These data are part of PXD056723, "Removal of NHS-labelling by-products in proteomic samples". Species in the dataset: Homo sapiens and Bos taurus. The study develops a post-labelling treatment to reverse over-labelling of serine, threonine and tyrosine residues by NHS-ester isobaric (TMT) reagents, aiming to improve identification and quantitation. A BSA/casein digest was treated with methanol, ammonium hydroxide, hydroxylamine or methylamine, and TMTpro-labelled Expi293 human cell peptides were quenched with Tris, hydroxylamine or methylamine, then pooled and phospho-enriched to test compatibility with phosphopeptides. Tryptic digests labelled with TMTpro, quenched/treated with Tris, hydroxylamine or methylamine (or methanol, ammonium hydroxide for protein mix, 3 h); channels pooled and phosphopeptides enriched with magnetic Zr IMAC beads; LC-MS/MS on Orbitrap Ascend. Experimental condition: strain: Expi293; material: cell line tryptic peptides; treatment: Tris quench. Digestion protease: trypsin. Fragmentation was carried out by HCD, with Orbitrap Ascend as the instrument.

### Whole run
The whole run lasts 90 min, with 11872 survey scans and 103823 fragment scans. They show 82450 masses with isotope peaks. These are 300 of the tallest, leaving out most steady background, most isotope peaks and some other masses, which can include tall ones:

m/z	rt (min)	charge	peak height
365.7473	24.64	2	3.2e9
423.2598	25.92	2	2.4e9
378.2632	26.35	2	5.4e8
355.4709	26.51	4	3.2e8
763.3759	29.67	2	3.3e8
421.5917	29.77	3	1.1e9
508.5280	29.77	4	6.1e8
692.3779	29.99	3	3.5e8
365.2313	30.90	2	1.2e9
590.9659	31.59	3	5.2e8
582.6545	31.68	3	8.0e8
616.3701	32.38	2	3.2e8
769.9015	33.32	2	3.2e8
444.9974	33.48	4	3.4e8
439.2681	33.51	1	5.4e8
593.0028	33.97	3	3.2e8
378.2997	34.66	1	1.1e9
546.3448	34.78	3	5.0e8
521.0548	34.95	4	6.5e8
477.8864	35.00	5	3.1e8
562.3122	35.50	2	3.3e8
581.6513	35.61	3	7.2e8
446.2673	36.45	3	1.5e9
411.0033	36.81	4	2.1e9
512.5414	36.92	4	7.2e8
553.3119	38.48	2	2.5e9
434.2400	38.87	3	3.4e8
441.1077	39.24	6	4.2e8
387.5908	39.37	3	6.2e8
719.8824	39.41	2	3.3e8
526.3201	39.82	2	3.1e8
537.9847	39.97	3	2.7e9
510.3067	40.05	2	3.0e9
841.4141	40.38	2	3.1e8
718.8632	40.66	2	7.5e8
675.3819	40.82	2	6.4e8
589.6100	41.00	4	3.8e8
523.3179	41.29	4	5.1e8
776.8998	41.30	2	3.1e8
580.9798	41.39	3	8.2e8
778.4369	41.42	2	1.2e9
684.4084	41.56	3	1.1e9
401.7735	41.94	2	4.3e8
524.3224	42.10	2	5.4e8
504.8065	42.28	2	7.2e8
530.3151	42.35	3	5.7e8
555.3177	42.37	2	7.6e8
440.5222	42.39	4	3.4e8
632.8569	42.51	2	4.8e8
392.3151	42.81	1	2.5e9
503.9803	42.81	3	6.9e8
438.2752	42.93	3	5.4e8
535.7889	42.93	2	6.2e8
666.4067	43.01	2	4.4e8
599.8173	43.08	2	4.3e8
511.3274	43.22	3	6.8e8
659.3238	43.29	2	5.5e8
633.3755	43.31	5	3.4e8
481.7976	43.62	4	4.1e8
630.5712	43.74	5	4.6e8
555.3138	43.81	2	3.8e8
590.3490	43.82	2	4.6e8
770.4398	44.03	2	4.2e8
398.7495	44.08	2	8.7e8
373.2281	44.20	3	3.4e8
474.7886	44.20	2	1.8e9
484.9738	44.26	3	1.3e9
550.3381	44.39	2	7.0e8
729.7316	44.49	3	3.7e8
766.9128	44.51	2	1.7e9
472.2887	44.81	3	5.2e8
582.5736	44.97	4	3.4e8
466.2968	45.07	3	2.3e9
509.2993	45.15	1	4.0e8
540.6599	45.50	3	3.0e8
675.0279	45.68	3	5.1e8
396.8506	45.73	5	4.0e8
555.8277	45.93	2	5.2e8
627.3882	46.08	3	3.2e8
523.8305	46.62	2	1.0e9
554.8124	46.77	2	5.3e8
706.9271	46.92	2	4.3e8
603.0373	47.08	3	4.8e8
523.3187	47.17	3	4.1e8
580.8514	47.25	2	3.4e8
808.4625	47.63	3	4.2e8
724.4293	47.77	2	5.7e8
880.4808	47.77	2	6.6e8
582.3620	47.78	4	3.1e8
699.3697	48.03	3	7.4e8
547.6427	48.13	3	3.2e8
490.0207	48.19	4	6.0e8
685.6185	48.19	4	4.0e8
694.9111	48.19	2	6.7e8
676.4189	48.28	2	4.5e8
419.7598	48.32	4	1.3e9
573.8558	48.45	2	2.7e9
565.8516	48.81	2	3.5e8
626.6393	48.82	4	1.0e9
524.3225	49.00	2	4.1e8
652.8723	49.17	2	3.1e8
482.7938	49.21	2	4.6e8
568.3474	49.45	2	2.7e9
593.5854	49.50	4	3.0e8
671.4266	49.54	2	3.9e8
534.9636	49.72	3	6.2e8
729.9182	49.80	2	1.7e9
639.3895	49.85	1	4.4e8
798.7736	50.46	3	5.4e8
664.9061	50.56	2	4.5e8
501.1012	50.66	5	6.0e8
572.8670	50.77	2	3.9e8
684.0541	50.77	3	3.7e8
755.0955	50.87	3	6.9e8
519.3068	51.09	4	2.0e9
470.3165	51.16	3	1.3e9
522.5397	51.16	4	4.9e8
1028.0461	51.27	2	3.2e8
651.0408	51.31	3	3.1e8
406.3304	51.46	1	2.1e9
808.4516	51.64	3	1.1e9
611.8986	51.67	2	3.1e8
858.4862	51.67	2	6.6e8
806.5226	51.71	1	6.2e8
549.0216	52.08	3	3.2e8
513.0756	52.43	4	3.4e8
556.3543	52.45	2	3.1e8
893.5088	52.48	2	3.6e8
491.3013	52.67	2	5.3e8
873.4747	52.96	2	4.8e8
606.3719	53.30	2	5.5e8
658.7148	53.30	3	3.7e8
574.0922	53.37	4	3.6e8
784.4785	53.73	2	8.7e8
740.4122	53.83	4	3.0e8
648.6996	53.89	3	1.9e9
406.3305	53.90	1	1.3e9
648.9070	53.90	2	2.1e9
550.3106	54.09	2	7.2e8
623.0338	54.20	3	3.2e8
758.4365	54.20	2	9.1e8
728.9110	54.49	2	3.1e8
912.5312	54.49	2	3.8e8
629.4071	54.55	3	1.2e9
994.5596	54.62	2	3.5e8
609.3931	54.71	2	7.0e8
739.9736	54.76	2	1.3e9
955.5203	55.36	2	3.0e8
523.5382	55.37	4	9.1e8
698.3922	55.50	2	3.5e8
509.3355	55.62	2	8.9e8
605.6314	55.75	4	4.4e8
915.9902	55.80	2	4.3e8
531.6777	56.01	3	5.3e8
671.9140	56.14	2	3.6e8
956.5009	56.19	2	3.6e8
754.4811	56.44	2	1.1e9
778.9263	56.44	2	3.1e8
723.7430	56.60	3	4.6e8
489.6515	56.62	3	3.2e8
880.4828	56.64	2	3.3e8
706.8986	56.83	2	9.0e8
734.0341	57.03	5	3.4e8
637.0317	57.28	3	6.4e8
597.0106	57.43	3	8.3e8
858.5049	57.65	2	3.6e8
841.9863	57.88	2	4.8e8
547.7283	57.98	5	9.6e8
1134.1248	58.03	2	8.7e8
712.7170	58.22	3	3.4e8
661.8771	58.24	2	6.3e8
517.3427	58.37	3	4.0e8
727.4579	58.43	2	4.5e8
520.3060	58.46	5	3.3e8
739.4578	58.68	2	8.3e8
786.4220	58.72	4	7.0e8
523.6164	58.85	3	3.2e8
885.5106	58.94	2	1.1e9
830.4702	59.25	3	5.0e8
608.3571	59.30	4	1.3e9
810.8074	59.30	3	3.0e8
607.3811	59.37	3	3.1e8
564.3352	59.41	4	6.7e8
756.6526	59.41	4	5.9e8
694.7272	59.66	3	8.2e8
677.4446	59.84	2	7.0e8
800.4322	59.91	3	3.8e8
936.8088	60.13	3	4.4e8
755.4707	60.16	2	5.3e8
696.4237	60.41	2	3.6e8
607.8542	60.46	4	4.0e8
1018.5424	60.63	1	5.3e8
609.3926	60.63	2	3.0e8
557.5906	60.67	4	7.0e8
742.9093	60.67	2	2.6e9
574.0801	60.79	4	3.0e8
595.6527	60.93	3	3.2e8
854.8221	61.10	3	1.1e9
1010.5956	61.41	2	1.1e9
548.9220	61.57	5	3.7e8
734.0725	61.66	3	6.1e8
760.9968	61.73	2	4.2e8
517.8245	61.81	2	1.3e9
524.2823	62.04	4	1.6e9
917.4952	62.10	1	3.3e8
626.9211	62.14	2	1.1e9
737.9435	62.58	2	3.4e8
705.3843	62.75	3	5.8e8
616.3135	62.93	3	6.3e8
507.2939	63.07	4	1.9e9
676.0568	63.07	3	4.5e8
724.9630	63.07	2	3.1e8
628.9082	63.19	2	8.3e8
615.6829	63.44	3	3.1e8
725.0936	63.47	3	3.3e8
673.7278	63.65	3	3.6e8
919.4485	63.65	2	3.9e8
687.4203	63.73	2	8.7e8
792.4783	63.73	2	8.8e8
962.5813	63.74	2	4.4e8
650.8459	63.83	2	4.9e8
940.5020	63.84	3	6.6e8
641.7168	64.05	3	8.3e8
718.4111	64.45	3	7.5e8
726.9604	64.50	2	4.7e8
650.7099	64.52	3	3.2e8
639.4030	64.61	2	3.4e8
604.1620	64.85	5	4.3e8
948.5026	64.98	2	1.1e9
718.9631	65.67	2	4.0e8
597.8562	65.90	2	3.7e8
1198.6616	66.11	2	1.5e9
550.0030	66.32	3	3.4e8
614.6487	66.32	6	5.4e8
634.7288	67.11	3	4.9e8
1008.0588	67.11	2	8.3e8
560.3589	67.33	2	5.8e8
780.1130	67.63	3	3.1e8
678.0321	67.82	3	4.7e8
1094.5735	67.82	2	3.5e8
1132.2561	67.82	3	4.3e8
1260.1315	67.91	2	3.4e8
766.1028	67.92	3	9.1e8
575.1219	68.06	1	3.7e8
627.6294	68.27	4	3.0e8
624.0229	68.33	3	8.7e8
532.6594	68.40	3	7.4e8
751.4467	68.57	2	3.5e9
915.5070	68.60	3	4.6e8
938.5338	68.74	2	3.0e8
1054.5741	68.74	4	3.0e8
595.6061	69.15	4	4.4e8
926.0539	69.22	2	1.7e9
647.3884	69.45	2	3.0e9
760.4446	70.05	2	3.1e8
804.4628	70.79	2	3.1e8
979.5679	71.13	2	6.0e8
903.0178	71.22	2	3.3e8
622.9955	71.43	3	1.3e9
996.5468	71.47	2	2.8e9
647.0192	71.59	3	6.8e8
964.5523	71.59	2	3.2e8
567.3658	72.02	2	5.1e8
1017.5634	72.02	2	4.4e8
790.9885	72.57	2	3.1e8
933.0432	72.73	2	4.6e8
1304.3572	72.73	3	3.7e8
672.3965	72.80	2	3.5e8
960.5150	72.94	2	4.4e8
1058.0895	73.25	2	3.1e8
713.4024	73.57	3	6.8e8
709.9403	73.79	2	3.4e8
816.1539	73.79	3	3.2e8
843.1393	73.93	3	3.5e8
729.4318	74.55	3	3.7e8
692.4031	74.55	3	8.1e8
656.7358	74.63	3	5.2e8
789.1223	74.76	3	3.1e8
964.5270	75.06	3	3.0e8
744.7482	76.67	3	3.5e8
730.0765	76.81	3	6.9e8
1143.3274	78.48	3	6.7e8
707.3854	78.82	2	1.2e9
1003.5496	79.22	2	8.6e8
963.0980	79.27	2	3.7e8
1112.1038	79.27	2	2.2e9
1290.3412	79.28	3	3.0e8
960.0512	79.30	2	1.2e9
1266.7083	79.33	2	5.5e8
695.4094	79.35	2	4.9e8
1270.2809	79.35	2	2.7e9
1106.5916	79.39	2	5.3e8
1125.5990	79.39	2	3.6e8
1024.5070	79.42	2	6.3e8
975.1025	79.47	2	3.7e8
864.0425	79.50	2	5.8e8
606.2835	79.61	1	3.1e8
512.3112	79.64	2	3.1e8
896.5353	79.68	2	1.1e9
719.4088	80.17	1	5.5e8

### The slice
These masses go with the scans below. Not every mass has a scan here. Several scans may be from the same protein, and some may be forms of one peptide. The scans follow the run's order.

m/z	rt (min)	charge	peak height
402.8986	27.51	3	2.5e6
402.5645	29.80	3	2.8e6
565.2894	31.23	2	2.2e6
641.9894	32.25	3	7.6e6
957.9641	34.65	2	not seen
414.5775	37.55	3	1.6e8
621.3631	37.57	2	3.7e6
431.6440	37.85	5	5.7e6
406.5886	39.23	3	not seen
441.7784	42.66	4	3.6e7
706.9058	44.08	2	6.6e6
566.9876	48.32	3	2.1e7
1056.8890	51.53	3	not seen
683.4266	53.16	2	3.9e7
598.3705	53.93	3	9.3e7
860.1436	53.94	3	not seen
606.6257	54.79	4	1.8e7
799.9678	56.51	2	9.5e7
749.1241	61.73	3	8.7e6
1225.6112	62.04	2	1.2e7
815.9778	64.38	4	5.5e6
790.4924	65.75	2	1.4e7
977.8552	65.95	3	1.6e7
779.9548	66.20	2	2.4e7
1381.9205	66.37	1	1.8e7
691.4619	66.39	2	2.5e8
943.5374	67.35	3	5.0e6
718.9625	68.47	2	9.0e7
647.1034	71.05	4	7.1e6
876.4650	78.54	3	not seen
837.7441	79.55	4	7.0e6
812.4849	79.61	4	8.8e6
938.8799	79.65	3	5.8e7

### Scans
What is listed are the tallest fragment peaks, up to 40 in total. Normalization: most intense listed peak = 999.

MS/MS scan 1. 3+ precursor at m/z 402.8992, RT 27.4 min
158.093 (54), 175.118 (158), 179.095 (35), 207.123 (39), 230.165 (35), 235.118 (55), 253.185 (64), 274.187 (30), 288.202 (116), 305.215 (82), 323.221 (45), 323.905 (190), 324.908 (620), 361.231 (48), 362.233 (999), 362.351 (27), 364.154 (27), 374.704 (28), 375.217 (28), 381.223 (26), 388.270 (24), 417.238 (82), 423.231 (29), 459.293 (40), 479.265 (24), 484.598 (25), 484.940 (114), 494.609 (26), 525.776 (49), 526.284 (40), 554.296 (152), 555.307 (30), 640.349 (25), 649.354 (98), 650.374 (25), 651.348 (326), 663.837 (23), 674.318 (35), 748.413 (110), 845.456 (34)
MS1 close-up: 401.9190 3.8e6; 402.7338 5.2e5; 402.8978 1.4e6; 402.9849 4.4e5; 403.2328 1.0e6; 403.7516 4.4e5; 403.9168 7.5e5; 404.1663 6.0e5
Putative peptide: [TMTpro]-GPPPHELR
Assignment confidence: very high
Alternative assignments: none
Protein: Cleavage stimulation factor subunit 2 (CSTF2, P33240)
Fragment assignments: 362.233 = b1; 651.348 = y5; 175.118 = y1; 554.296 = y4; 288.202 = y2; 748.413 = y6; 305.215 = intact tag; 417.238 = y3; 235.118 = PH internal; 158.093 = y1-17; 459.293 = b2; 207.123 = PH-28 internal; 845.456 = y7; 423.231 = y7^2; 374.704 = y6^2

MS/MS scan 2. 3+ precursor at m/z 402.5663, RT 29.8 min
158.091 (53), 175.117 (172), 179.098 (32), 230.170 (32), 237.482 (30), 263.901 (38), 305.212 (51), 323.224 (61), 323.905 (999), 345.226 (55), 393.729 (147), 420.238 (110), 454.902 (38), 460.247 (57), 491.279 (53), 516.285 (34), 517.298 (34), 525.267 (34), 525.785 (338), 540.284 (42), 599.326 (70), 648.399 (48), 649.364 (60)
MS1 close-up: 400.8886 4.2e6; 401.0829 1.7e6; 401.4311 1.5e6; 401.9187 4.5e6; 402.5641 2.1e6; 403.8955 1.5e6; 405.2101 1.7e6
Putative peptide: [TMTpro]-DAVRDGLR
Assignment confidence: very high
Alternative assignments: none
Protein: T-complex protein 1 subunit zeta (CCT6A, P40227) (or a close relative)
Fragment assignments: 175.117 = y1; 393.729 = y7^2; 420.238 = b1; 599.326 = y5-17; 460.247 = y4; 345.226 = y3; 491.279 = b2; 158.091 = y1-17; 305.212 = intact tag; 516.285 = b7^2

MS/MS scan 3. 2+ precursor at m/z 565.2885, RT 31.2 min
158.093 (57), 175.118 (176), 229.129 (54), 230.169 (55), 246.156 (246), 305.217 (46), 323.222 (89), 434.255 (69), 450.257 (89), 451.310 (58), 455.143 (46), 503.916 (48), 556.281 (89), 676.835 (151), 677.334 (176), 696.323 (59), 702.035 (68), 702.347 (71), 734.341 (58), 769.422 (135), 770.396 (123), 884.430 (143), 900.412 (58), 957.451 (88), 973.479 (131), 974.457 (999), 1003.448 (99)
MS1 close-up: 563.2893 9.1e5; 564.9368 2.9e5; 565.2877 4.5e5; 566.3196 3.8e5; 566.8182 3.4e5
Putative peptide: [TMTpro]-EFSSEAR
Assignment confidence: very low
Alternative assignments: none
Protein: Heat shock protein 75 kDa, mitochondrial (TRAP1, Q12931), if the peptide is right
Fragment assignments: 246.156 = y2; 175.118 = y1; 884.430 = b5; 556.281 = precursor-18^2; 434.255 = b1; 696.323 = y6; 158.093 = y1-17; 229.129 = y2-17

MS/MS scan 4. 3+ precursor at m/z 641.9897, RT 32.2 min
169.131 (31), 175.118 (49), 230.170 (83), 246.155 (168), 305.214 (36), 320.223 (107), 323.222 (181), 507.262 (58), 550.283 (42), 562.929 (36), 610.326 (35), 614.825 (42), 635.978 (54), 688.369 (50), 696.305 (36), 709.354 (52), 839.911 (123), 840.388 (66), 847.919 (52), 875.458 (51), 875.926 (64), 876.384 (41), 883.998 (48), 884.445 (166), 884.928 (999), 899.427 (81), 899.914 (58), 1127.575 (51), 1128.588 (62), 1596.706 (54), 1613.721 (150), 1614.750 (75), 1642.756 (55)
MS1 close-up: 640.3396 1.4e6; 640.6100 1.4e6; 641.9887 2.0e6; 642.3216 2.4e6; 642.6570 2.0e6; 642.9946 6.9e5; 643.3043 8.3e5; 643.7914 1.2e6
Putative peptide: [TMTpro]-SDC[Carbamidomethyl]K[TMTpro]EFSSEAR
Assignment confidence: high
Alternative assignments: none
Protein: Heat shock protein 75 kDa, mitochondrial (TRAP1, Q12931)
Fragment assignments: 246.155 = y2; 839.911 = b9^2; 709.354 = y9^2; 175.118 = y1; 614.825 = b5^2; 305.214 = intact tag

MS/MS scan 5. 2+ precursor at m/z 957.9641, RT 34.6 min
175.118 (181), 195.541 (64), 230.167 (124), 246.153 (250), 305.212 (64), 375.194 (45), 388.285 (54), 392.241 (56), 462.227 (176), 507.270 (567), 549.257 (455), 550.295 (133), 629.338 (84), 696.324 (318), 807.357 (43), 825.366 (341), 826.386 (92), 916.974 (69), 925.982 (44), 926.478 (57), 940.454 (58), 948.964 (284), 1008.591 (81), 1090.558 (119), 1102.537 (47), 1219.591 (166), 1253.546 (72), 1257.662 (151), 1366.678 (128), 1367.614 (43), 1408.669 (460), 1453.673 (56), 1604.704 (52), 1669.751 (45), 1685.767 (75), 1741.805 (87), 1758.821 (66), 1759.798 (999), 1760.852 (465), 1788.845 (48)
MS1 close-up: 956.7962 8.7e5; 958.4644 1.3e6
Putative peptide: [TMTpro]-SDC[Trioxidation]K[TMTpro]EFSSEAR
Assignment confidence: high
Alternative assignments: none
Protein: Heat shock protein 75 kDa, mitochondrial (TRAP1, Q12931)
Fragment assignments: 507.270 = b2; 1408.669 = y9; 549.257 = y5; 825.366 = y7; 696.324 = y6; 948.964 = precursor-18^2; 246.153 = y2; 175.118 = y1; 462.227 = y4; 1219.591 = b5; 1257.662 = y8; 1366.678 = b6; 1090.558 = b4; 826.386 = b9-18^2; 629.338 = y8^2; 305.212 = intact tag; 392.241 = b1; 1669.751 = b9; 375.194 = y3; 807.357 = y7-18

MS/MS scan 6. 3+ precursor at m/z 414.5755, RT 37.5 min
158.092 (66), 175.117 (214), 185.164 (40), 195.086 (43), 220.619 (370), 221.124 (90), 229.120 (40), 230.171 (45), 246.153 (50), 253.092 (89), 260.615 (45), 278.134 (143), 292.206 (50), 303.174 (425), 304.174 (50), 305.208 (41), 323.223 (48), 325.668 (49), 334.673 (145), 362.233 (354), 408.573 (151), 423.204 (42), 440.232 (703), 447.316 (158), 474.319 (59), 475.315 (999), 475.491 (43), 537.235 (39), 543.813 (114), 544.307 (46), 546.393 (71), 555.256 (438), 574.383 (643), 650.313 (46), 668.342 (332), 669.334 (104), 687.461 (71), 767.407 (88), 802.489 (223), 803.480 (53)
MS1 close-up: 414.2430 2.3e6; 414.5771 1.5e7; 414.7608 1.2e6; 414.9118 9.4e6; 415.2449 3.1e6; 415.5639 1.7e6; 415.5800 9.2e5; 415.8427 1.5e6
Putative peptide: [TMTpro]-GLVLDHGAR
Assignment confidence: very high
Alternative assignments: none
Protein: T-complex protein 1 subunit zeta (CCT6A, P40227) (or a close relative)
Fragment assignments: 475.315 = b2; 440.232 = y4; 574.383 = b3; 555.256 = y5; 303.174 = y3; 220.619 = y4^2; 362.233 = b1; 668.342 = y6; 802.489 = b5; 175.117 = y1; 447.316 = a2; 408.573 = precursor-18^3; 334.673 = y6^2; 278.134 = y5^2; 253.092 = DH internal; 767.407 = y7; 546.393 = a3; 687.461 = b4; 158.092 = y1-17; 246.153 = y2; 325.668 = y6-18^2; 195.086 = HG internal; 423.204 = y4-17; 305.208 = intact tag

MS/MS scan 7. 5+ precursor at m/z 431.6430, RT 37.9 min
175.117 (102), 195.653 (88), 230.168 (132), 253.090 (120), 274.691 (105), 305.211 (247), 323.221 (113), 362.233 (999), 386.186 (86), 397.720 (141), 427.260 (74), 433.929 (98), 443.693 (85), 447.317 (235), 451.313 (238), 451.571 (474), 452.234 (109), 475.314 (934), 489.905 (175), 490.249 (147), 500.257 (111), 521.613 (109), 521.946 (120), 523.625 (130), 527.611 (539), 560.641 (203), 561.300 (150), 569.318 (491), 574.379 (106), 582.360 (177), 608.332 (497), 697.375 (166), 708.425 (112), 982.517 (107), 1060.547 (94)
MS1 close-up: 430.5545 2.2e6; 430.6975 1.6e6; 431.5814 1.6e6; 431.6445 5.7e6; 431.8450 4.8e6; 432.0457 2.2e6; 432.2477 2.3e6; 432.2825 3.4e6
Relative to scan 6, this peptide measures about 912.47 Da heavier. Recurring here: scan 6's b1, b2 and b3.
Putative peptide: [TMTpro]-GLVLDHGARHPDMK[TMTpro]
Assignment confidence: very high
Alternative assignments: none
Protein: T-complex protein 1 subunit zeta (CCT6A, P40227) (or a close relative)
Fragment assignments: 362.233 = b1; 475.314 = b2; 527.611 = y11^3; 608.332 = y8^2; 451.571 = y9^3; 305.211 = intact tag; 451.313 = y1; 447.317 = a2; 560.641 = y12^3; 582.360 = y2; 697.375 = y3; 397.720 = y4^2; 253.090 = DH internal; 574.379 = b3

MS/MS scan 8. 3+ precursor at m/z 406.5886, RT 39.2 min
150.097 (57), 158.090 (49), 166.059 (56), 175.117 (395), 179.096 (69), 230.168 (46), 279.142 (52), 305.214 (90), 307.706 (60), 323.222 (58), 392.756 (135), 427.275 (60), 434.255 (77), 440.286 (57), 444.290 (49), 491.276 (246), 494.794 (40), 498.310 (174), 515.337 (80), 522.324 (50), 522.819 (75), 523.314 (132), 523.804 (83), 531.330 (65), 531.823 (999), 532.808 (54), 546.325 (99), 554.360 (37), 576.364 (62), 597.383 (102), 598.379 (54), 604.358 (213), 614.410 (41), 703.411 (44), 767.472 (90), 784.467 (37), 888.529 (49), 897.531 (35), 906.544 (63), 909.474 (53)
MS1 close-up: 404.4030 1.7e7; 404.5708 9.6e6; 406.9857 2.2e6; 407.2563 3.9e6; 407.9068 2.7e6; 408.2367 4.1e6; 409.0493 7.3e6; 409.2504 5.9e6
Putative peptide: [TMTpro]-EGIVALRR
Assignment confidence: very high
Alternative assignments: none
Protein: T-complex protein 1 subunit zeta (CCT6A, P40227)
Fragment assignments: 175.117 = y1; 491.276 = b2; 604.358 = b3; 498.310 = y4-17; 392.756 = y7^2; 597.383 = y5-17; 305.214 = intact tag; 767.472 = y7-17; 515.337 = y4; 434.255 = b1; 576.364 = a3; 427.275 = y3-17; 307.706 = y5^2; 522.324 = b7^2; 158.090 = y1-17; 614.410 = y5

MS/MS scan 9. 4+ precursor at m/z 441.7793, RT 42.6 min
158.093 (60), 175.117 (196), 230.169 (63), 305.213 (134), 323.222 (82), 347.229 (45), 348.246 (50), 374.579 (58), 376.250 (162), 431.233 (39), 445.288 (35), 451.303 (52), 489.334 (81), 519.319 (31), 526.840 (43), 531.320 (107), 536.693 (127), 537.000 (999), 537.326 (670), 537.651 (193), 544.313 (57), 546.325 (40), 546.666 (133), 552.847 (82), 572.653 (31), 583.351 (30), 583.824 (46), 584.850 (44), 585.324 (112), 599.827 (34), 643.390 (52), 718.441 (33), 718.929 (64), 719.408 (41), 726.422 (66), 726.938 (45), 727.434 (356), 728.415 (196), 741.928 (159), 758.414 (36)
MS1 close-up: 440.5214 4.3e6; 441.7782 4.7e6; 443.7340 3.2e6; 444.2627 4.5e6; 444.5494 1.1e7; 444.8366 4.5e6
Putative peptide: [TMTpro]-K[TMTpro]LRDVLQQR
Assignment confidence: high
Alternative assignments: none
Protein: Heat shock protein 75 kDa, mitochondrial (TRAP1, Q12931)
Fragment assignments: 175.117 = y1; 305.213 = intact tag; 552.847 = b4-17^2; 158.093 = y1-17; 374.579 = b4^3; 544.313 = y4; 643.390 = y5; 431.233 = y3; 758.414 = y6; 445.288 = b6^3

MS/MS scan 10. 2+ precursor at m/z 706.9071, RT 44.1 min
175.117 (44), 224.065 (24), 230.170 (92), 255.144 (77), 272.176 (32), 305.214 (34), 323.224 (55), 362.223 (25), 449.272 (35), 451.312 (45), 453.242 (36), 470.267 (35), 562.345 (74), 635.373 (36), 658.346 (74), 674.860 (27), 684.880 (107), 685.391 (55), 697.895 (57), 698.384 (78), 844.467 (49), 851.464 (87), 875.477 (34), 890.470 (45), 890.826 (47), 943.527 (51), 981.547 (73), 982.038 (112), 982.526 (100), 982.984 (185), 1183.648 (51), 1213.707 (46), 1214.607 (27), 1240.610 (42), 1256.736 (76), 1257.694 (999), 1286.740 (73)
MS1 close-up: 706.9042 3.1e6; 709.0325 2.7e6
Putative peptide: [TMTpro]-GSLPANVPTPR
Assignment confidence: very high
Alternative assignments: none
Protein: Cleavage stimulation factor subunit 2 (CSTF2, P33240)
Fragment assignments: 851.464 = y8; 255.144 = y2-17; 562.345 = b3; 697.895 = precursor-18^2; 175.117 = y1; 453.242 = y4-17; 470.267 = y4

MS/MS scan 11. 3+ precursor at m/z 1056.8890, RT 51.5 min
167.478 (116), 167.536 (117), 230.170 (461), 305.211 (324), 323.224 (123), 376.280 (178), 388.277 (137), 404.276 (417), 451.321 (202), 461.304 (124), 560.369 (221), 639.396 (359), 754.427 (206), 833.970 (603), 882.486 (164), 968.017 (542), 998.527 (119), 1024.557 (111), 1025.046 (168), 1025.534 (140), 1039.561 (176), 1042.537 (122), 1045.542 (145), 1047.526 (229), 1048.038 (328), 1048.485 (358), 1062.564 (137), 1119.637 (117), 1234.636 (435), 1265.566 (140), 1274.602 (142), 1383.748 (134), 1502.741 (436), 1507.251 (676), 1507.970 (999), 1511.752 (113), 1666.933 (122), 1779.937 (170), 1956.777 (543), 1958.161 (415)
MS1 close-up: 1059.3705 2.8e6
Putative peptide: [TMTpro]-VGVGTC[Carbamidomethyl]GIADK[TMTpro]PMTQYQDTSK[TMTpro]
Assignment confidence: very high
Alternative assignments: none
Protein: Survival of motor neuron-related-splicing factor 30 (SMNDC1, O75940)
Fragment assignments: 833.970 = b11^2; 968.017 = y11^2; 1502.741 = y10; 1234.636 = b10; 404.276 = b1; 639.396 = y3; 305.211 = intact tag; 560.369 = b3; 754.427 = y4; 451.321 = y1; 376.280 = a1; 882.486 = y5; 1045.542 = y6; 1025.534 = y12^2; 1062.564 = b15^2; 461.304 = b2; 1666.933 = b11; 998.527 = b14^2; 1119.637 = b9

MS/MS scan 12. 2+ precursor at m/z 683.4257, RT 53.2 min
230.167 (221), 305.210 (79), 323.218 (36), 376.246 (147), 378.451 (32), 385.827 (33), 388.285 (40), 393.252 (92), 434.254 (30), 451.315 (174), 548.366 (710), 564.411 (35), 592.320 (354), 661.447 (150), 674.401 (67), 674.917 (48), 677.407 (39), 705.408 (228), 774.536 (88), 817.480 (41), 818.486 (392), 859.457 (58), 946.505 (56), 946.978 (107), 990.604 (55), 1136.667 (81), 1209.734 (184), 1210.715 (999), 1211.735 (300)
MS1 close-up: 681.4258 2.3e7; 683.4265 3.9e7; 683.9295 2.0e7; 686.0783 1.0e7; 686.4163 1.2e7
Putative peptide: [TMTpro]-ATDILPK[TMTpro]
Assignment confidence: very high
Alternative assignments: none
Protein: Heat shock protein 75 kDa, mitochondrial (TRAP1, Q12931)
Fragment assignments: 548.366 = y2; 818.486 = b5; 592.320 = b3; 705.408 = b4; 451.315 = y1; 661.447 = y3; 376.246 = b1; 774.536 = y4; 305.210 = intact tag; 990.604 = y6; 674.917 = precursor-17^2; 677.407 = a4

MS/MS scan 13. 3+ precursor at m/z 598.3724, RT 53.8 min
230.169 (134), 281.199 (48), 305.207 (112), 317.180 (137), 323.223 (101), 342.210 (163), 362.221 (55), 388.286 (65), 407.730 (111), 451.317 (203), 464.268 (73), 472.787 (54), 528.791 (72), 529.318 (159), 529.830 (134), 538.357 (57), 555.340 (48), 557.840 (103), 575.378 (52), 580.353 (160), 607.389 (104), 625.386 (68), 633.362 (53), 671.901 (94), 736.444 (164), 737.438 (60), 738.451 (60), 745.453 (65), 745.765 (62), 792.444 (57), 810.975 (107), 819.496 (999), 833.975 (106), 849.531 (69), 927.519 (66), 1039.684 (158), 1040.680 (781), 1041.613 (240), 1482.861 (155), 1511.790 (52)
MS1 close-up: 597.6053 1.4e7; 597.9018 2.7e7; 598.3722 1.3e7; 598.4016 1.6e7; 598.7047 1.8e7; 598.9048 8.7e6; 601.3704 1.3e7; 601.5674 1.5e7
Putative peptide: [TMTpro]-GRDIVVLGVEK[TMTpro]
Assignment confidence: very high
Alternative assignments: none
Protein: Proteasome subunit alpha type-7 (PSMA7, O14818)
Fragment assignments: 451.317 = y1; 736.444 = y4; 580.353 = y2; 317.180 = b3^2; 607.389 = b9^2; 557.840 = b8^2; 671.901 = b10^2; 849.531 = y5; 472.787 = b6^2; 633.362 = b3

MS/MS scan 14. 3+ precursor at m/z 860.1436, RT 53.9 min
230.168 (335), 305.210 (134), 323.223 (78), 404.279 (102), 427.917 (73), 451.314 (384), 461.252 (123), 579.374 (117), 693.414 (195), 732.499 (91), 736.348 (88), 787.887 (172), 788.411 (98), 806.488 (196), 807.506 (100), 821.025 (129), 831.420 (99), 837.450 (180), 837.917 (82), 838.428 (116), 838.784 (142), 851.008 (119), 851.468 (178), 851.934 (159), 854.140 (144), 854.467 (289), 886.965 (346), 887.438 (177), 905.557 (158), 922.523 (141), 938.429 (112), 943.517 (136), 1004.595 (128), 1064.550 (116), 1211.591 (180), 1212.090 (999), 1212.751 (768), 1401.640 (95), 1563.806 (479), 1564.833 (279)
Putative peptide: [TMTpro]-VC[Carbamidomethyl]GDSDK[TMTpro]GFVVINQK[TMTpro]
Assignment confidence: very high
Alternative assignments: none
Protein: T-complex protein 1 subunit zeta (CCT6A, P40227)
Fragment assignments: 451.314 = y1; 886.965 = b11^2; 854.467 = precursor-17^3; 806.488 = y4; 693.414 = y3; 837.450 = b10^2; 905.557 = y5; 854.140 = precursor-18^3; 943.517 = b12^2; 305.210 = intact tag; 821.025 = y9^2; 579.374 = y2; 1064.550 = b14^2; 938.429 = b6; 404.279 = b1; 736.348 = b4

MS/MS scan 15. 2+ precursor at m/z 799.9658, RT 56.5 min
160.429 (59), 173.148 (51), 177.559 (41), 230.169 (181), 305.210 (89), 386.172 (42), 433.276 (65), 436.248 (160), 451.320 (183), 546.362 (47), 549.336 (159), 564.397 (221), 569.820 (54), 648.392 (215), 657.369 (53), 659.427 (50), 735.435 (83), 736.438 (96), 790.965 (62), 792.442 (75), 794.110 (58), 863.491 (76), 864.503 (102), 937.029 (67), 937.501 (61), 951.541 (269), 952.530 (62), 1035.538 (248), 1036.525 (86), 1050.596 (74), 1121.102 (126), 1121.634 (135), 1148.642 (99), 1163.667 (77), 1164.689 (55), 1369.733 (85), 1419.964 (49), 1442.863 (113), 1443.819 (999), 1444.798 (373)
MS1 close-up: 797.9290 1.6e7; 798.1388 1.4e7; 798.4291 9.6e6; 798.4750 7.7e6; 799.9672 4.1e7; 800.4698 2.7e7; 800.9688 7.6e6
Putative peptide: [TMTpro]-MLVSGAGDIK[TMTpro]
Assignment confidence: very high
Alternative assignments: none
Protein: T-complex protein 1 subunit zeta (CCT6A, P40227) (or a close relative)
Fragment assignments: 951.541 = y7; 1035.538 = b8; 564.397 = y2; 648.392 = b3; 451.320 = y1; 436.248 = b1; 549.336 = b2; 864.503 = y6; 1148.642 = b9; 736.438 = y4; 305.210 = intact tag; 735.435 = b4; 1163.667 = y9; 863.491 = b6; 792.442 = b5; 1050.596 = y8; 790.965 = precursor-18^2

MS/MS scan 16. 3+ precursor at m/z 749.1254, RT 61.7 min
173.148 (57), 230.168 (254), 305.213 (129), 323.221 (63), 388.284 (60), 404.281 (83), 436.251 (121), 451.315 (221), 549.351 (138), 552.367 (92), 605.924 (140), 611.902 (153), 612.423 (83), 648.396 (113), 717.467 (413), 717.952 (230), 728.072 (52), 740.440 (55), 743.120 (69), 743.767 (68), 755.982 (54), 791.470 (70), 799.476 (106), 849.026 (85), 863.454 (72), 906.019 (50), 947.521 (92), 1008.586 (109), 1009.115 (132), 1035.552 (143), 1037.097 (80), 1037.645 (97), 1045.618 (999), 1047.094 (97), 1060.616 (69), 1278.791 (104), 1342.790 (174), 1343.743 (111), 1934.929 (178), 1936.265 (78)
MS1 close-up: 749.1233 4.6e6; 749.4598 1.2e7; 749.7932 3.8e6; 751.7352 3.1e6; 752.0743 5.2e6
Relative to scan 15, this peptide measures about 646.44 Da heavier. The peaks in common include scan 15's b1, b3, b8 and y1.
Putative peptide: [TMTpro]-MLVSGAGDIK[TMTpro]LTK[TMTpro]
Assignment confidence: very high
Alternative assignments: none
Protein: T-complex protein 1 subunit zeta (CCT6A, P40227) (or a close relative)
Fragment assignments: 451.315 = y1; 1035.552 = b8; 605.924 = y5^2; 305.213 = intact tag; 436.251 = b1; 648.396 = b3; 552.367 = y2; 849.026 = y11^2; 743.120 = precursor-18^3; 755.982 = y9^2

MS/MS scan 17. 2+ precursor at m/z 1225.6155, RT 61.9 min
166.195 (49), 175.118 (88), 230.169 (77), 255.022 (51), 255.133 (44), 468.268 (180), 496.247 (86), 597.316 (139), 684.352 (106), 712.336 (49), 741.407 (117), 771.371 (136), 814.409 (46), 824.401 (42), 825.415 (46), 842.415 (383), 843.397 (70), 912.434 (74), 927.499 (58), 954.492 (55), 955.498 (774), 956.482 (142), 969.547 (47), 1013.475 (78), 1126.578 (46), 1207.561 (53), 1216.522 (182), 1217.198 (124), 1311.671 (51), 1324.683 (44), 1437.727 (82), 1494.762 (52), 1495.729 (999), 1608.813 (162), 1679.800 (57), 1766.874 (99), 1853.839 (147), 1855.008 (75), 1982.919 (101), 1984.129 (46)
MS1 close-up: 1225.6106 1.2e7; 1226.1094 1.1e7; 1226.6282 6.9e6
Putative peptide: [TMTpro]-YESSALPSGQLTSLSEYASR
Assignment confidence: very high
Alternative assignments: none
Protein: Heat shock protein 75 kDa, mitochondrial (TRAP1, Q12931)
Fragment assignments: 1495.729 = y14; 955.498 = b6; 842.415 = b5; 468.268 = b1; 1608.813 = y15; 597.316 = b2; 771.371 = b4; 684.352 = b3; 1982.919 = y19; 1766.874 = y17; 175.118 = y1; 496.247 = y4; 1437.727 = b11; 1013.475 = y9; 912.434 = y8; 927.499 = a6; 1311.671 = y12; 712.336 = y6; 825.415 = y7; 1126.578 = y10; 1324.683 = b10; 824.401 = b5-18

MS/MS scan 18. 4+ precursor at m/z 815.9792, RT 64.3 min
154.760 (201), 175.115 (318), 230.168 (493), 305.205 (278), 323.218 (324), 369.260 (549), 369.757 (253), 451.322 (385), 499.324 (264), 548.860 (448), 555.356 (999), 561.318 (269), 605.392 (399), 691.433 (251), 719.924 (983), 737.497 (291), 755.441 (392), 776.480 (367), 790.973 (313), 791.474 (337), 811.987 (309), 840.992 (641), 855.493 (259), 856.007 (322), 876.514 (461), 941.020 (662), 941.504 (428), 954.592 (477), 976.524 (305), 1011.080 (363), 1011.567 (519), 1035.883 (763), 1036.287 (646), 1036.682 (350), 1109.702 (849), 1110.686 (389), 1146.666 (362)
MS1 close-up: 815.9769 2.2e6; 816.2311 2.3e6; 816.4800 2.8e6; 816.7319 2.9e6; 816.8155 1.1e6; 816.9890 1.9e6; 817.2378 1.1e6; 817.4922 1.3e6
Putative peptide: [TMTpro]-K[TMTpro]PYVLNDLEAEASLPEK[TMTpro]K[TMTpro]
Assignment confidence: very high
Alternative assignments: none
Protein: Nucleolar protein 16 (NOP16, Q9Y3C1)
Fragment assignments: 555.356 = y4^2; 719.924 = b7^2; 1109.702 = y4; 941.020 = b11^2; 840.992 = b9^2; 369.260 = b1^2; 1011.567 = b13-17^2; 876.514 = b10^2; 548.860 = b4^2; 605.392 = b5^2; 755.441 = y15^3; 451.322 = y1; 776.480 = b8^2; 1011.080 = b13-18^2; 791.474 = y9^2 iso1; 790.973 = y9^2; 499.324 = b3^2; 855.493 = y10^2

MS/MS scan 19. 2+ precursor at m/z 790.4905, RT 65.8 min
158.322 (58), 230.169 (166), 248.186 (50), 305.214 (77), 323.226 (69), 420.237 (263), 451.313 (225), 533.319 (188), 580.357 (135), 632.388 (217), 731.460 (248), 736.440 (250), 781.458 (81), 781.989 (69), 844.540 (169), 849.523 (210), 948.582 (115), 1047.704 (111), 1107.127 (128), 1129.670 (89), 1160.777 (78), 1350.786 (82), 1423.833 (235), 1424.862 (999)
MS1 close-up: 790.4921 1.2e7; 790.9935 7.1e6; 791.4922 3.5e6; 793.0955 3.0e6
Compared with scan 13, the neutral mass is about 213.13 Da lighter. Recurring here: scan 13's y1, y2, y4 and y5. Moved by the same mass: that scan's b3 to 420.237 (b1 here).
Putative peptide: [TMTpro]-DIVVLGVEK[TMTpro]
Assignment confidence: very high
Alternative assignments: none
Protein: Proteasome subunit alpha type-7 (PSMA7, O14818)
Fragment assignments: 420.237 = b1; 736.440 = y4; 731.460 = b4; 451.313 = y1; 632.388 = b3; 849.523 = y5; 533.319 = b2; 844.540 = b5; 580.357 = y2; 948.582 = y6; 1129.670 = b8; 305.214 = intact tag; 781.989 = precursor-17^2

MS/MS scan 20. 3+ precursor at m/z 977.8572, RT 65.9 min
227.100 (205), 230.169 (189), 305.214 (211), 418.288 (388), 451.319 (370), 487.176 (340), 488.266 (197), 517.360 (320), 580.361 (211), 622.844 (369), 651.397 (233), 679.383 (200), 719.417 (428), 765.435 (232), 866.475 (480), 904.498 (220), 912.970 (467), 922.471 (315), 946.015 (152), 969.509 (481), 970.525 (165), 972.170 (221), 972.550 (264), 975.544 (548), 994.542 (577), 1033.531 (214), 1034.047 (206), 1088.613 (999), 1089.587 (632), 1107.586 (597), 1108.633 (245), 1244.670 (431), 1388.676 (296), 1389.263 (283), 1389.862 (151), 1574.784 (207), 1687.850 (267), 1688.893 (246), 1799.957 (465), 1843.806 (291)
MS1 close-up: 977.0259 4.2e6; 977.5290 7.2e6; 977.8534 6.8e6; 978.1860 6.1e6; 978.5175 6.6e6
Putative peptide: [TMTpro]-LVSDGQALPEMEIHLQTNAEK[TMTpro]
Assignment confidence: very high
Alternative assignments: none
Protein: Heat shock protein 75 kDa, mitochondrial (TRAP1, Q12931)
Fragment assignments: 1088.613 = b8; 994.542 = y6; 975.544 = b7; 969.509 = b15^2; 866.475 = y5; 912.970 = b14^2; 1244.670 = y8; 719.417 = b4; 418.288 = b1; 451.319 = y1; 622.844 = y8^2; 517.360 = b2; 922.471 = y13^2; 1687.850 = b13; 651.397 = y3; 765.435 = y4; 972.170 = precursor-17^3; 904.498 = b6; 1033.531 = b16^2; 305.214 = intact tag; 580.361 = y2; 1574.784 = b12; 227.100 = PE internal; 679.383 = y9^2

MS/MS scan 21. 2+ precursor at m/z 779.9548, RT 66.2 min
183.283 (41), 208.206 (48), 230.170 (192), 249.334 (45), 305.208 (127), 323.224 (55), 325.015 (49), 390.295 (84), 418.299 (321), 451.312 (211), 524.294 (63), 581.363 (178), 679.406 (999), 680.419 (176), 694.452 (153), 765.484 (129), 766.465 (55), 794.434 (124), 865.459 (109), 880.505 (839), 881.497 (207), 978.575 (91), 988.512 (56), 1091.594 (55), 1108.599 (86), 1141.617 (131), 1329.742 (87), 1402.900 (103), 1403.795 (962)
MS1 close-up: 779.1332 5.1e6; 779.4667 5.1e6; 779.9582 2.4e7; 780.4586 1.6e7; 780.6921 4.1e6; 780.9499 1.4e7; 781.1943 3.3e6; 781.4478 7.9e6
Putative peptide: [TMTpro]-LYLADPMK[TMTpro]
Assignment confidence: very high
Alternative assignments: none
Protein: Signal recognition particle 9 kDa protein (SRP9, P49458)
Fragment assignments: 679.406 = y3; 880.505 = b5; 418.299 = b1; 451.312 = y1; 581.363 = b2; 694.452 = b3; 1141.617 = y7; 765.484 = b4; 794.434 = y4; 978.575 = y6; 1108.599 = b7

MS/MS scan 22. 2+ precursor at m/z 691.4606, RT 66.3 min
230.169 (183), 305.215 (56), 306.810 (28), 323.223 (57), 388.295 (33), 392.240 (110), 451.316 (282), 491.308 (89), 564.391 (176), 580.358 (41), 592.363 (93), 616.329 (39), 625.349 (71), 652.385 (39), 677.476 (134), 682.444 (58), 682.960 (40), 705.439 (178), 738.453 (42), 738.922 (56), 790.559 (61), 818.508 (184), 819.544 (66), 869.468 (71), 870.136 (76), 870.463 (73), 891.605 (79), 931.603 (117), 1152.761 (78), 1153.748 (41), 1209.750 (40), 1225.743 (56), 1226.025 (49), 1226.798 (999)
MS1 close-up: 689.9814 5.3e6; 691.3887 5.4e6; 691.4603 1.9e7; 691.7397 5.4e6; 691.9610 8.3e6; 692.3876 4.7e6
Putative peptide: [TMTpro]-SVTLLIK[TMTpro]
Assignment confidence: high
Alternative assignments: none
Protein: T-complex protein 1 subunit zeta (CCT6A, P40227)
Fragment assignments: 451.316 = y1; 818.508 = b5; 705.439 = b4; 564.391 = y2; 677.476 = y3; 931.603 = b6; 392.240 = b1; 592.363 = b3; 491.308 = b2; 891.605 = y5; 790.559 = y4; 682.444 = precursor-18^2; 682.960 = precursor-17^2

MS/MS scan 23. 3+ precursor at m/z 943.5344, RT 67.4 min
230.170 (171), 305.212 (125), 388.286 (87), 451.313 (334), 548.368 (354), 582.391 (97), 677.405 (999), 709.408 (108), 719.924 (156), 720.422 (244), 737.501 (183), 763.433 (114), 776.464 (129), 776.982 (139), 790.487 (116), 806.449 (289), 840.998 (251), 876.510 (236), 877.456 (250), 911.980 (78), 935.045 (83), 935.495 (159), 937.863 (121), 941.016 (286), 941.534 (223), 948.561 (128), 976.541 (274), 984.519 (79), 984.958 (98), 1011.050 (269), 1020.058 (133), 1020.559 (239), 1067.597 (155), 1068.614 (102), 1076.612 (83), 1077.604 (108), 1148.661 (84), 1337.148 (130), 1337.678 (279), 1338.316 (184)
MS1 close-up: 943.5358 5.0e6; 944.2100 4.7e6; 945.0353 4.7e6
Relative to scan 18, this peptide measures about 432.31 Da lighter. The peaks in common include scan 18's b7^2, b8^2, b9^2, b10^2, b11^2 and y1. Shifted by that mass: that scan's y4 to 677.405 (y3 here).
Putative peptide: [TMTpro]-K[TMTpro]PYVLNDLEAEASLPEK[TMTpro]
Assignment confidence: very high
Alternative assignments: none
Protein: Nucleolar protein 16 (NOP16, Q9Y3C1)
Fragment assignments: 677.405 = y3; 451.313 = y1; 941.016 = b11^2; 976.541 = b12^2; 1011.050 = b13-18^2; 840.998 = b9^2; 720.422 = b7^2 iso1; 1020.559 = b13^2 iso1; 876.510 = b10^2; 737.501 = b1; 719.924 = b7^2; 1067.597 = b14-18^2; 1020.058 = b13^2; 776.464 = b8^2; 948.561 = y6; 305.212 = intact tag; 937.863 = precursor-17^3; 790.487 = y4; 1077.604 = y7; 1148.661 = y8; 1076.612 = b14^2

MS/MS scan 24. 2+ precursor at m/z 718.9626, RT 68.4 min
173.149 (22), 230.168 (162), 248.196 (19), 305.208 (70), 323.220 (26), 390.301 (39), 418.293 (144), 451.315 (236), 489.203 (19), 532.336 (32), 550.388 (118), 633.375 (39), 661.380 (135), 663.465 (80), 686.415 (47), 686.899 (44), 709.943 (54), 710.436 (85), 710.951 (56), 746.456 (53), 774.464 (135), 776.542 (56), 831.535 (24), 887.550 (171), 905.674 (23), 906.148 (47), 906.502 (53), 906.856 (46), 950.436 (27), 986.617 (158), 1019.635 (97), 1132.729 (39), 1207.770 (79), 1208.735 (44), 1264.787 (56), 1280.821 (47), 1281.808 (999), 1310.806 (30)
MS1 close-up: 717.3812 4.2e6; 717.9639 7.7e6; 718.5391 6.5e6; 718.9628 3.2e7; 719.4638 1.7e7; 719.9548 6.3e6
Putative peptide: [TMTpro]-LNELLVK[TMTpro]
Assignment confidence: very high
Alternative assignments: none
Protein: Heat shock protein 75 kDa, mitochondrial (TRAP1, Q12931)
Fragment assignments: 451.315 = y1; 887.550 = b5; 986.617 = b6; 418.293 = b1; 774.464 = b4; 661.380 = b3; 550.388 = y2; 1019.635 = y6; 663.465 = y3; 776.542 = y4; 390.301 = a1; 633.375 = a3; 532.336 = b2

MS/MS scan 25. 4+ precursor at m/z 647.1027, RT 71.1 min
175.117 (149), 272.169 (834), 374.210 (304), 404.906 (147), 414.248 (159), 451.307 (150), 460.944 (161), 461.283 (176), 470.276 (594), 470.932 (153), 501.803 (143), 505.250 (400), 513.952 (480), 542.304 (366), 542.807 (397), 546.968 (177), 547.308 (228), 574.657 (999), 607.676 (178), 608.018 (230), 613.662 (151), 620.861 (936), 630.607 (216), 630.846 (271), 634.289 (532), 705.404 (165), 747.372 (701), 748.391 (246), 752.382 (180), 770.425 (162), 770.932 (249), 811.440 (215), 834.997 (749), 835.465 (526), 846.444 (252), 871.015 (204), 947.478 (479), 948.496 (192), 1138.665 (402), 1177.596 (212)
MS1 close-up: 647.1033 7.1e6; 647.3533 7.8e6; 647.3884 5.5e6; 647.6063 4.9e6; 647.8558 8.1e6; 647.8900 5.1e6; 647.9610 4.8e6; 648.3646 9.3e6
Putative peptide: [TMTpro]-VTLRLDTHPAMVTVLEMGAAR
Assignment confidence: high
Alternative assignments: none
Protein: Heat shock protein 75 kDa, mitochondrial (TRAP1, Q12931)
Fragment assignments: 620.861 = b8^2; 747.372 = y7; 470.276 = b10^3; 634.289 = y6; 513.952 = b11^3; 947.478 = y9; 505.250 = y5; 374.210 = y4; 846.444 = y8; 770.932 = b11^2 iso1; 811.440 = b12-17^2; 1177.596 = y11; 546.968 = b12^3; 770.425 = b11^2; 414.248 = b8^3; 175.117 = y1; 501.803 = b6^2

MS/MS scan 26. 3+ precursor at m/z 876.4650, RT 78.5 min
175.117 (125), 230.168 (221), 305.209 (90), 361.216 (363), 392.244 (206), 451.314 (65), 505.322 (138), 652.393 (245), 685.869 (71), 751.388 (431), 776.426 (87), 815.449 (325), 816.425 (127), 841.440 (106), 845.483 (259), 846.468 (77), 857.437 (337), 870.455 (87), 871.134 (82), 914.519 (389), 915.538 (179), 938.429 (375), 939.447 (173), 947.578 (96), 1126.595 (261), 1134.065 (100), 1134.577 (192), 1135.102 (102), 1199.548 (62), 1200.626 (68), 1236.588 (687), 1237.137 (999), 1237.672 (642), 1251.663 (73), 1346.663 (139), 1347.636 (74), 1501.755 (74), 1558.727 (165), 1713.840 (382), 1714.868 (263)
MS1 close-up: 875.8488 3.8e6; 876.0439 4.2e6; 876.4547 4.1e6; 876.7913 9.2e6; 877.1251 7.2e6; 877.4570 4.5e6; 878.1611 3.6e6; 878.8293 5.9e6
Putative peptide: [TMTpro]-SIFYVPDMK[TMTpro]PSMFDVSR
Assignment confidence: very high
Alternative assignments: none
Protein: Heat shock protein 75 kDa, mitochondrial (TRAP1, Q12931)
Fragment assignments: 751.388 = y10^2; 914.519 = b5; 1713.840 = y12; 938.429 = y8; 361.216 = y3; 857.437 = y12^2; 815.449 = b4; 1126.595 = b7; 845.483 = b9^2; 652.393 = b3; 392.244 = b1; 1134.577 = b14^2 iso1; 505.322 = b2; 175.117 = y1; 1134.065 = b14^2; 305.209 = intact tag; 776.426 = PDMK[TMTpro] internal; 870.455 = precursor-18^3; 1501.755 = y10; 685.869 = y9^2

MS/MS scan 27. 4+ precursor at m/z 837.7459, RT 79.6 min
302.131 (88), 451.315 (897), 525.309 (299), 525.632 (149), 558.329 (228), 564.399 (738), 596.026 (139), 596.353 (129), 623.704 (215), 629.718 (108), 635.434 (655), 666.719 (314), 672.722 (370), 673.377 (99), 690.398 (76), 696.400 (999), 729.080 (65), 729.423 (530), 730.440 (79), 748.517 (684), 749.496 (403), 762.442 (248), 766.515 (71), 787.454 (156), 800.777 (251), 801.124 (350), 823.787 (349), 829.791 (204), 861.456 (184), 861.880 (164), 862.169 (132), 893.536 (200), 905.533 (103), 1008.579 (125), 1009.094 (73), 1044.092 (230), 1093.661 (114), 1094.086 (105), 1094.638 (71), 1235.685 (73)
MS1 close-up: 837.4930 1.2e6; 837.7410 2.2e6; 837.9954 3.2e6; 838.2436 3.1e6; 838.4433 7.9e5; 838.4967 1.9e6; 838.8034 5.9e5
Putative peptide: [TMTpro]-TK[TMTpro]VHAELADVLTEAVVDSILAIK[TMTpro]
Assignment confidence: very high
Alternative assignments: none
Protein: T-complex protein 1 subunit zeta (CCT6A, P40227)
Fragment assignments: 696.400 = b14^3; 451.315 = y1; 564.399 = y2; 748.517 = y4; 635.434 = y3; 729.423 = b15^3; 672.722 = b13^3; 525.309 = b9^3; 800.777 = b17^3; 762.442 = b16^3; 1044.092 = b14^2; 558.329 = b10^3; 829.791 = b18^3; 893.536 = b11^2; 787.454 = b9^2; 596.026 = b11^3; 1008.579 = b13^2; 629.718 = b12^3; 302.131 = TEA internal; 1235.685 = b18-17^2

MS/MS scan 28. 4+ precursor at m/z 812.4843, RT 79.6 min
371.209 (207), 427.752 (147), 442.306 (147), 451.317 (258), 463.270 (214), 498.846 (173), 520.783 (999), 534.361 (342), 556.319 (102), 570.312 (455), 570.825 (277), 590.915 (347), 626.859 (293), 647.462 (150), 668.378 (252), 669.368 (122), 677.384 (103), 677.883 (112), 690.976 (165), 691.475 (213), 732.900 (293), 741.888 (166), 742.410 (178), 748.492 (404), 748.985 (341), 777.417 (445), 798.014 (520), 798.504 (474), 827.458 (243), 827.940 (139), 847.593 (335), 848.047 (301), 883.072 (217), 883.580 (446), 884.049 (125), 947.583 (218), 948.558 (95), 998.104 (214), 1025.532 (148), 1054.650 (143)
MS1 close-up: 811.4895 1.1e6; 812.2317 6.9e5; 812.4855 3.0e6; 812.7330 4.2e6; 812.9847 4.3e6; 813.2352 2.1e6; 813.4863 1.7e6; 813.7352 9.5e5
Putative peptide: [TMTpro]-VHAELADVLTEAVVDSILAIK[TMTpro]K[TMTpro]
Assignment confidence: very high
Alternative assignments: none
Protein: T-complex protein 1 subunit zeta (CCT6A, P40227)
Fragment assignments: 520.783 = b7^2; 798.014 = y9^2; 798.504 = y17^3; 570.312 = b8^2; 883.580 = y11^2 iso1; 777.417 = b12^2; 748.492 = y8^2; 590.915 = y5^2; 534.361 = y4^2; 626.859 = b9^2; 732.900 = b11-18^2; 451.317 = y1; 668.378 = b10-18^2; 947.583 = y12^2; 883.072 = y11^2; 998.104 = y13^2; 463.270 = b6^2; 691.475 = y7^2 iso1; 371.209 = b4^2; 498.846 = y3^2; 741.888 = b11^2; 690.976 = y7^2; 647.462 = y6^2; 427.752 = b5^2; 442.306 = y2^2; 1054.650 = y14^2; 677.883 = b10^2 iso1; 677.384 = b10^2; 948.558 = y21^3

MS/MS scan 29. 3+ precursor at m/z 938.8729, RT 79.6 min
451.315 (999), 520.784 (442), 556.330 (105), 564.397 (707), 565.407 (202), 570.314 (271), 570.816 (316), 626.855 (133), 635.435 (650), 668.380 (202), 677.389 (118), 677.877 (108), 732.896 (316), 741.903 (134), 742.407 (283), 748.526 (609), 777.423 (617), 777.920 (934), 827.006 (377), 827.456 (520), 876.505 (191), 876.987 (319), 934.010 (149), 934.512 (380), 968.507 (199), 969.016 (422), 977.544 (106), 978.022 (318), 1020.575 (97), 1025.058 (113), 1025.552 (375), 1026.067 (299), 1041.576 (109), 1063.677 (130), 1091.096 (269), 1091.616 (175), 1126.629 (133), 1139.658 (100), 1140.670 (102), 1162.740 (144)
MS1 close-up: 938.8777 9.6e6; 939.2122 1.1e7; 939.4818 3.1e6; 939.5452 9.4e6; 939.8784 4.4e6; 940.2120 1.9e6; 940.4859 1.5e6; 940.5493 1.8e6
Compared with scan 28, this peptide measures about 432.31 Da lighter. The peaks in common include scan 28's b7^2, b8^2, b9^2, b10^2, b11^2, b12^2 and y1.
Putative peptide: [TMTpro]-VHAELADVLTEAVVDSILAIK[TMTpro]
Assignment confidence: very high
Alternative assignments: none
Protein: T-complex protein 1 subunit zeta (CCT6A, P40227)
Fragment assignments: 451.315 = y1; 777.920 = b12^2 iso1; 564.397 = y2; 635.435 = y3; 777.423 = b12^2; 748.526 = y4; 520.784 = b7^2; 969.016 = b16-18^2 iso1; 732.896 = b11-18^2; 570.816 = b8^2 iso1; 570.314 = b8^2; 668.380 = b10-18^2; 968.507 = b16-18^2; 876.505 = b14^2; 934.010 = b15^2; 1162.740 = y8; 741.903 = b11^2; 626.855 = b9^2; 1063.677 = y7; 677.389 = b10^2; 1025.058 = b17-18^2; 977.544 = b16^2; 1140.670 = b8 iso1; 1139.658 = b8

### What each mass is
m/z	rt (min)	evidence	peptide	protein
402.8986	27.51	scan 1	[TMTpro]-GPPPHELR	CSTF2
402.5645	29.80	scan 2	[TMTpro]-DAVRDGLR	CCT6A (or a close relative)
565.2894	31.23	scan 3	[TMTpro]-EFSSEAR (only a guess)	TRAP1, if the peptide is right
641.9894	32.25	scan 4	[TMTpro]-SDC[Carbamidomethyl]K[TMTpro]EFSSEAR	TRAP1
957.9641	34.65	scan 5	[TMTpro]-SDC[Trioxidation]K[TMTpro]EFSSEAR	TRAP1
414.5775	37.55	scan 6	[TMTpro]-GLVLDHGAR	CCT6A (or a close relative)
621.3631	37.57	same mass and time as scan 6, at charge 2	[TMTpro]-GLVLDHGAR	CCT6A (or a close relative)
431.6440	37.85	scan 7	[TMTpro]-GLVLDHGARHPDMK[TMTpro]	CCT6A (or a close relative)
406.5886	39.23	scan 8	[TMTpro]-EGIVALRR	CCT6A
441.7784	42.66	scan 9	[TMTpro]-K[TMTpro]LRDVLQQR	TRAP1
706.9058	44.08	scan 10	[TMTpro]-GSLPANVPTPR	CSTF2
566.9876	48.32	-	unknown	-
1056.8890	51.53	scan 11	[TMTpro]-VGVGTC[Carbamidomethyl]GIADK[TMTpro]PMTQYQDTSK[TMTpro]	SMNDC1
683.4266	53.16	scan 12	[TMTpro]-ATDILPK[TMTpro]	TRAP1
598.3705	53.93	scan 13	[TMTpro]-GRDIVVLGVEK[TMTpro]	PSMA7
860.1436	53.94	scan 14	[TMTpro]-VC[Carbamidomethyl]GDSDK[TMTpro]GFVVINQK[TMTpro]	CCT6A
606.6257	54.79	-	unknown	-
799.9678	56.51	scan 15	[TMTpro]-MLVSGAGDIK[TMTpro]	CCT6A (or a close relative)
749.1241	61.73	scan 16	[TMTpro]-MLVSGAGDIK[TMTpro]LTK[TMTpro]	CCT6A (or a close relative)
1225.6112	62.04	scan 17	[TMTpro]-YESSALPSGQLTSLSEYASR	TRAP1
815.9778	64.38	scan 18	[TMTpro]-K[TMTpro]PYVLNDLEAEASLPEK[TMTpro]K[TMTpro]	NOP16
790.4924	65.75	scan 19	[TMTpro]-DIVVLGVEK[TMTpro]	PSMA7
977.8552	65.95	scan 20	[TMTpro]-LVSDGQALPEMEIHLQTNAEK[TMTpro]	TRAP1
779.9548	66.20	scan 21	[TMTpro]-LYLADPMK[TMTpro]	SRP9
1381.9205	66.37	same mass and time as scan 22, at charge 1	[TMTpro]-SVTLLIK[TMTpro]	CCT6A
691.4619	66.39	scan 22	[TMTpro]-SVTLLIK[TMTpro]	CCT6A
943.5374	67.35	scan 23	[TMTpro]-K[TMTpro]PYVLNDLEAEASLPEK[TMTpro]	NOP16
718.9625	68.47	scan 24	[TMTpro]-LNELLVK[TMTpro]	TRAP1
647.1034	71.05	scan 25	[TMTpro]-VTLRLDTHPAMVTVLEMGAAR	TRAP1
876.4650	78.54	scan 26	[TMTpro]-SIFYVPDMK[TMTpro]PSMFDVSR	TRAP1
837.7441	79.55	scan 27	[TMTpro]-TK[TMTpro]VHAELADVLTEAVVDSILAIK[TMTpro]	CCT6A
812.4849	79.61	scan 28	[TMTpro]-VHAELADVLTEAVVDSILAIK[TMTpro]K[TMTpro]	CCT6A
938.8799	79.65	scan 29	[TMTpro]-VHAELADVLTEAVVDSILAIK[TMTpro]	CCT6A

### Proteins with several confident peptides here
- Scans 1 and 10: 2 peptides of Cleavage stimulation factor subunit 2 (CSTF2, P33240). These scans cover residues 309-319 and 366-373 of its 577 residues.
- Scans 2, 6, 7, 8, 14, 15, 16, 22, 27, 28 and 29: 11 peptides of T-complex protein 1 subunit zeta (CCT6A, P40227). These scans cover residues 46-58, 158-181, 209-222, 281-295, 308-315, 371-377 and 389-396 of its 531 residues. 5 of the peptides could also come from a close relative.
- Scans 4, 5, 9, 12, 17, 20, 24, 25 and 26: 8 peptides of Heat shock protein 75 kDa, mitochondrial (TRAP1, Q12931). These scans cover residues 131-151, 259-269, 341-357, 376-382, 413-421, 470-489, 599-619 and 693-699 of its 704 residues. Scan 3 may belong here too.
- Scans 13 and 19: 2 peptides of Proteasome subunit alpha type-7 (PSMA7, O14818). These scans cover residues 37-47 of its 248 residues.
- Scans 18 and 23: 2 peptides of Nucleolar protein 16 (NOP16, Q9Y3C1). These scans cover residues 90-107 of its 178 residues.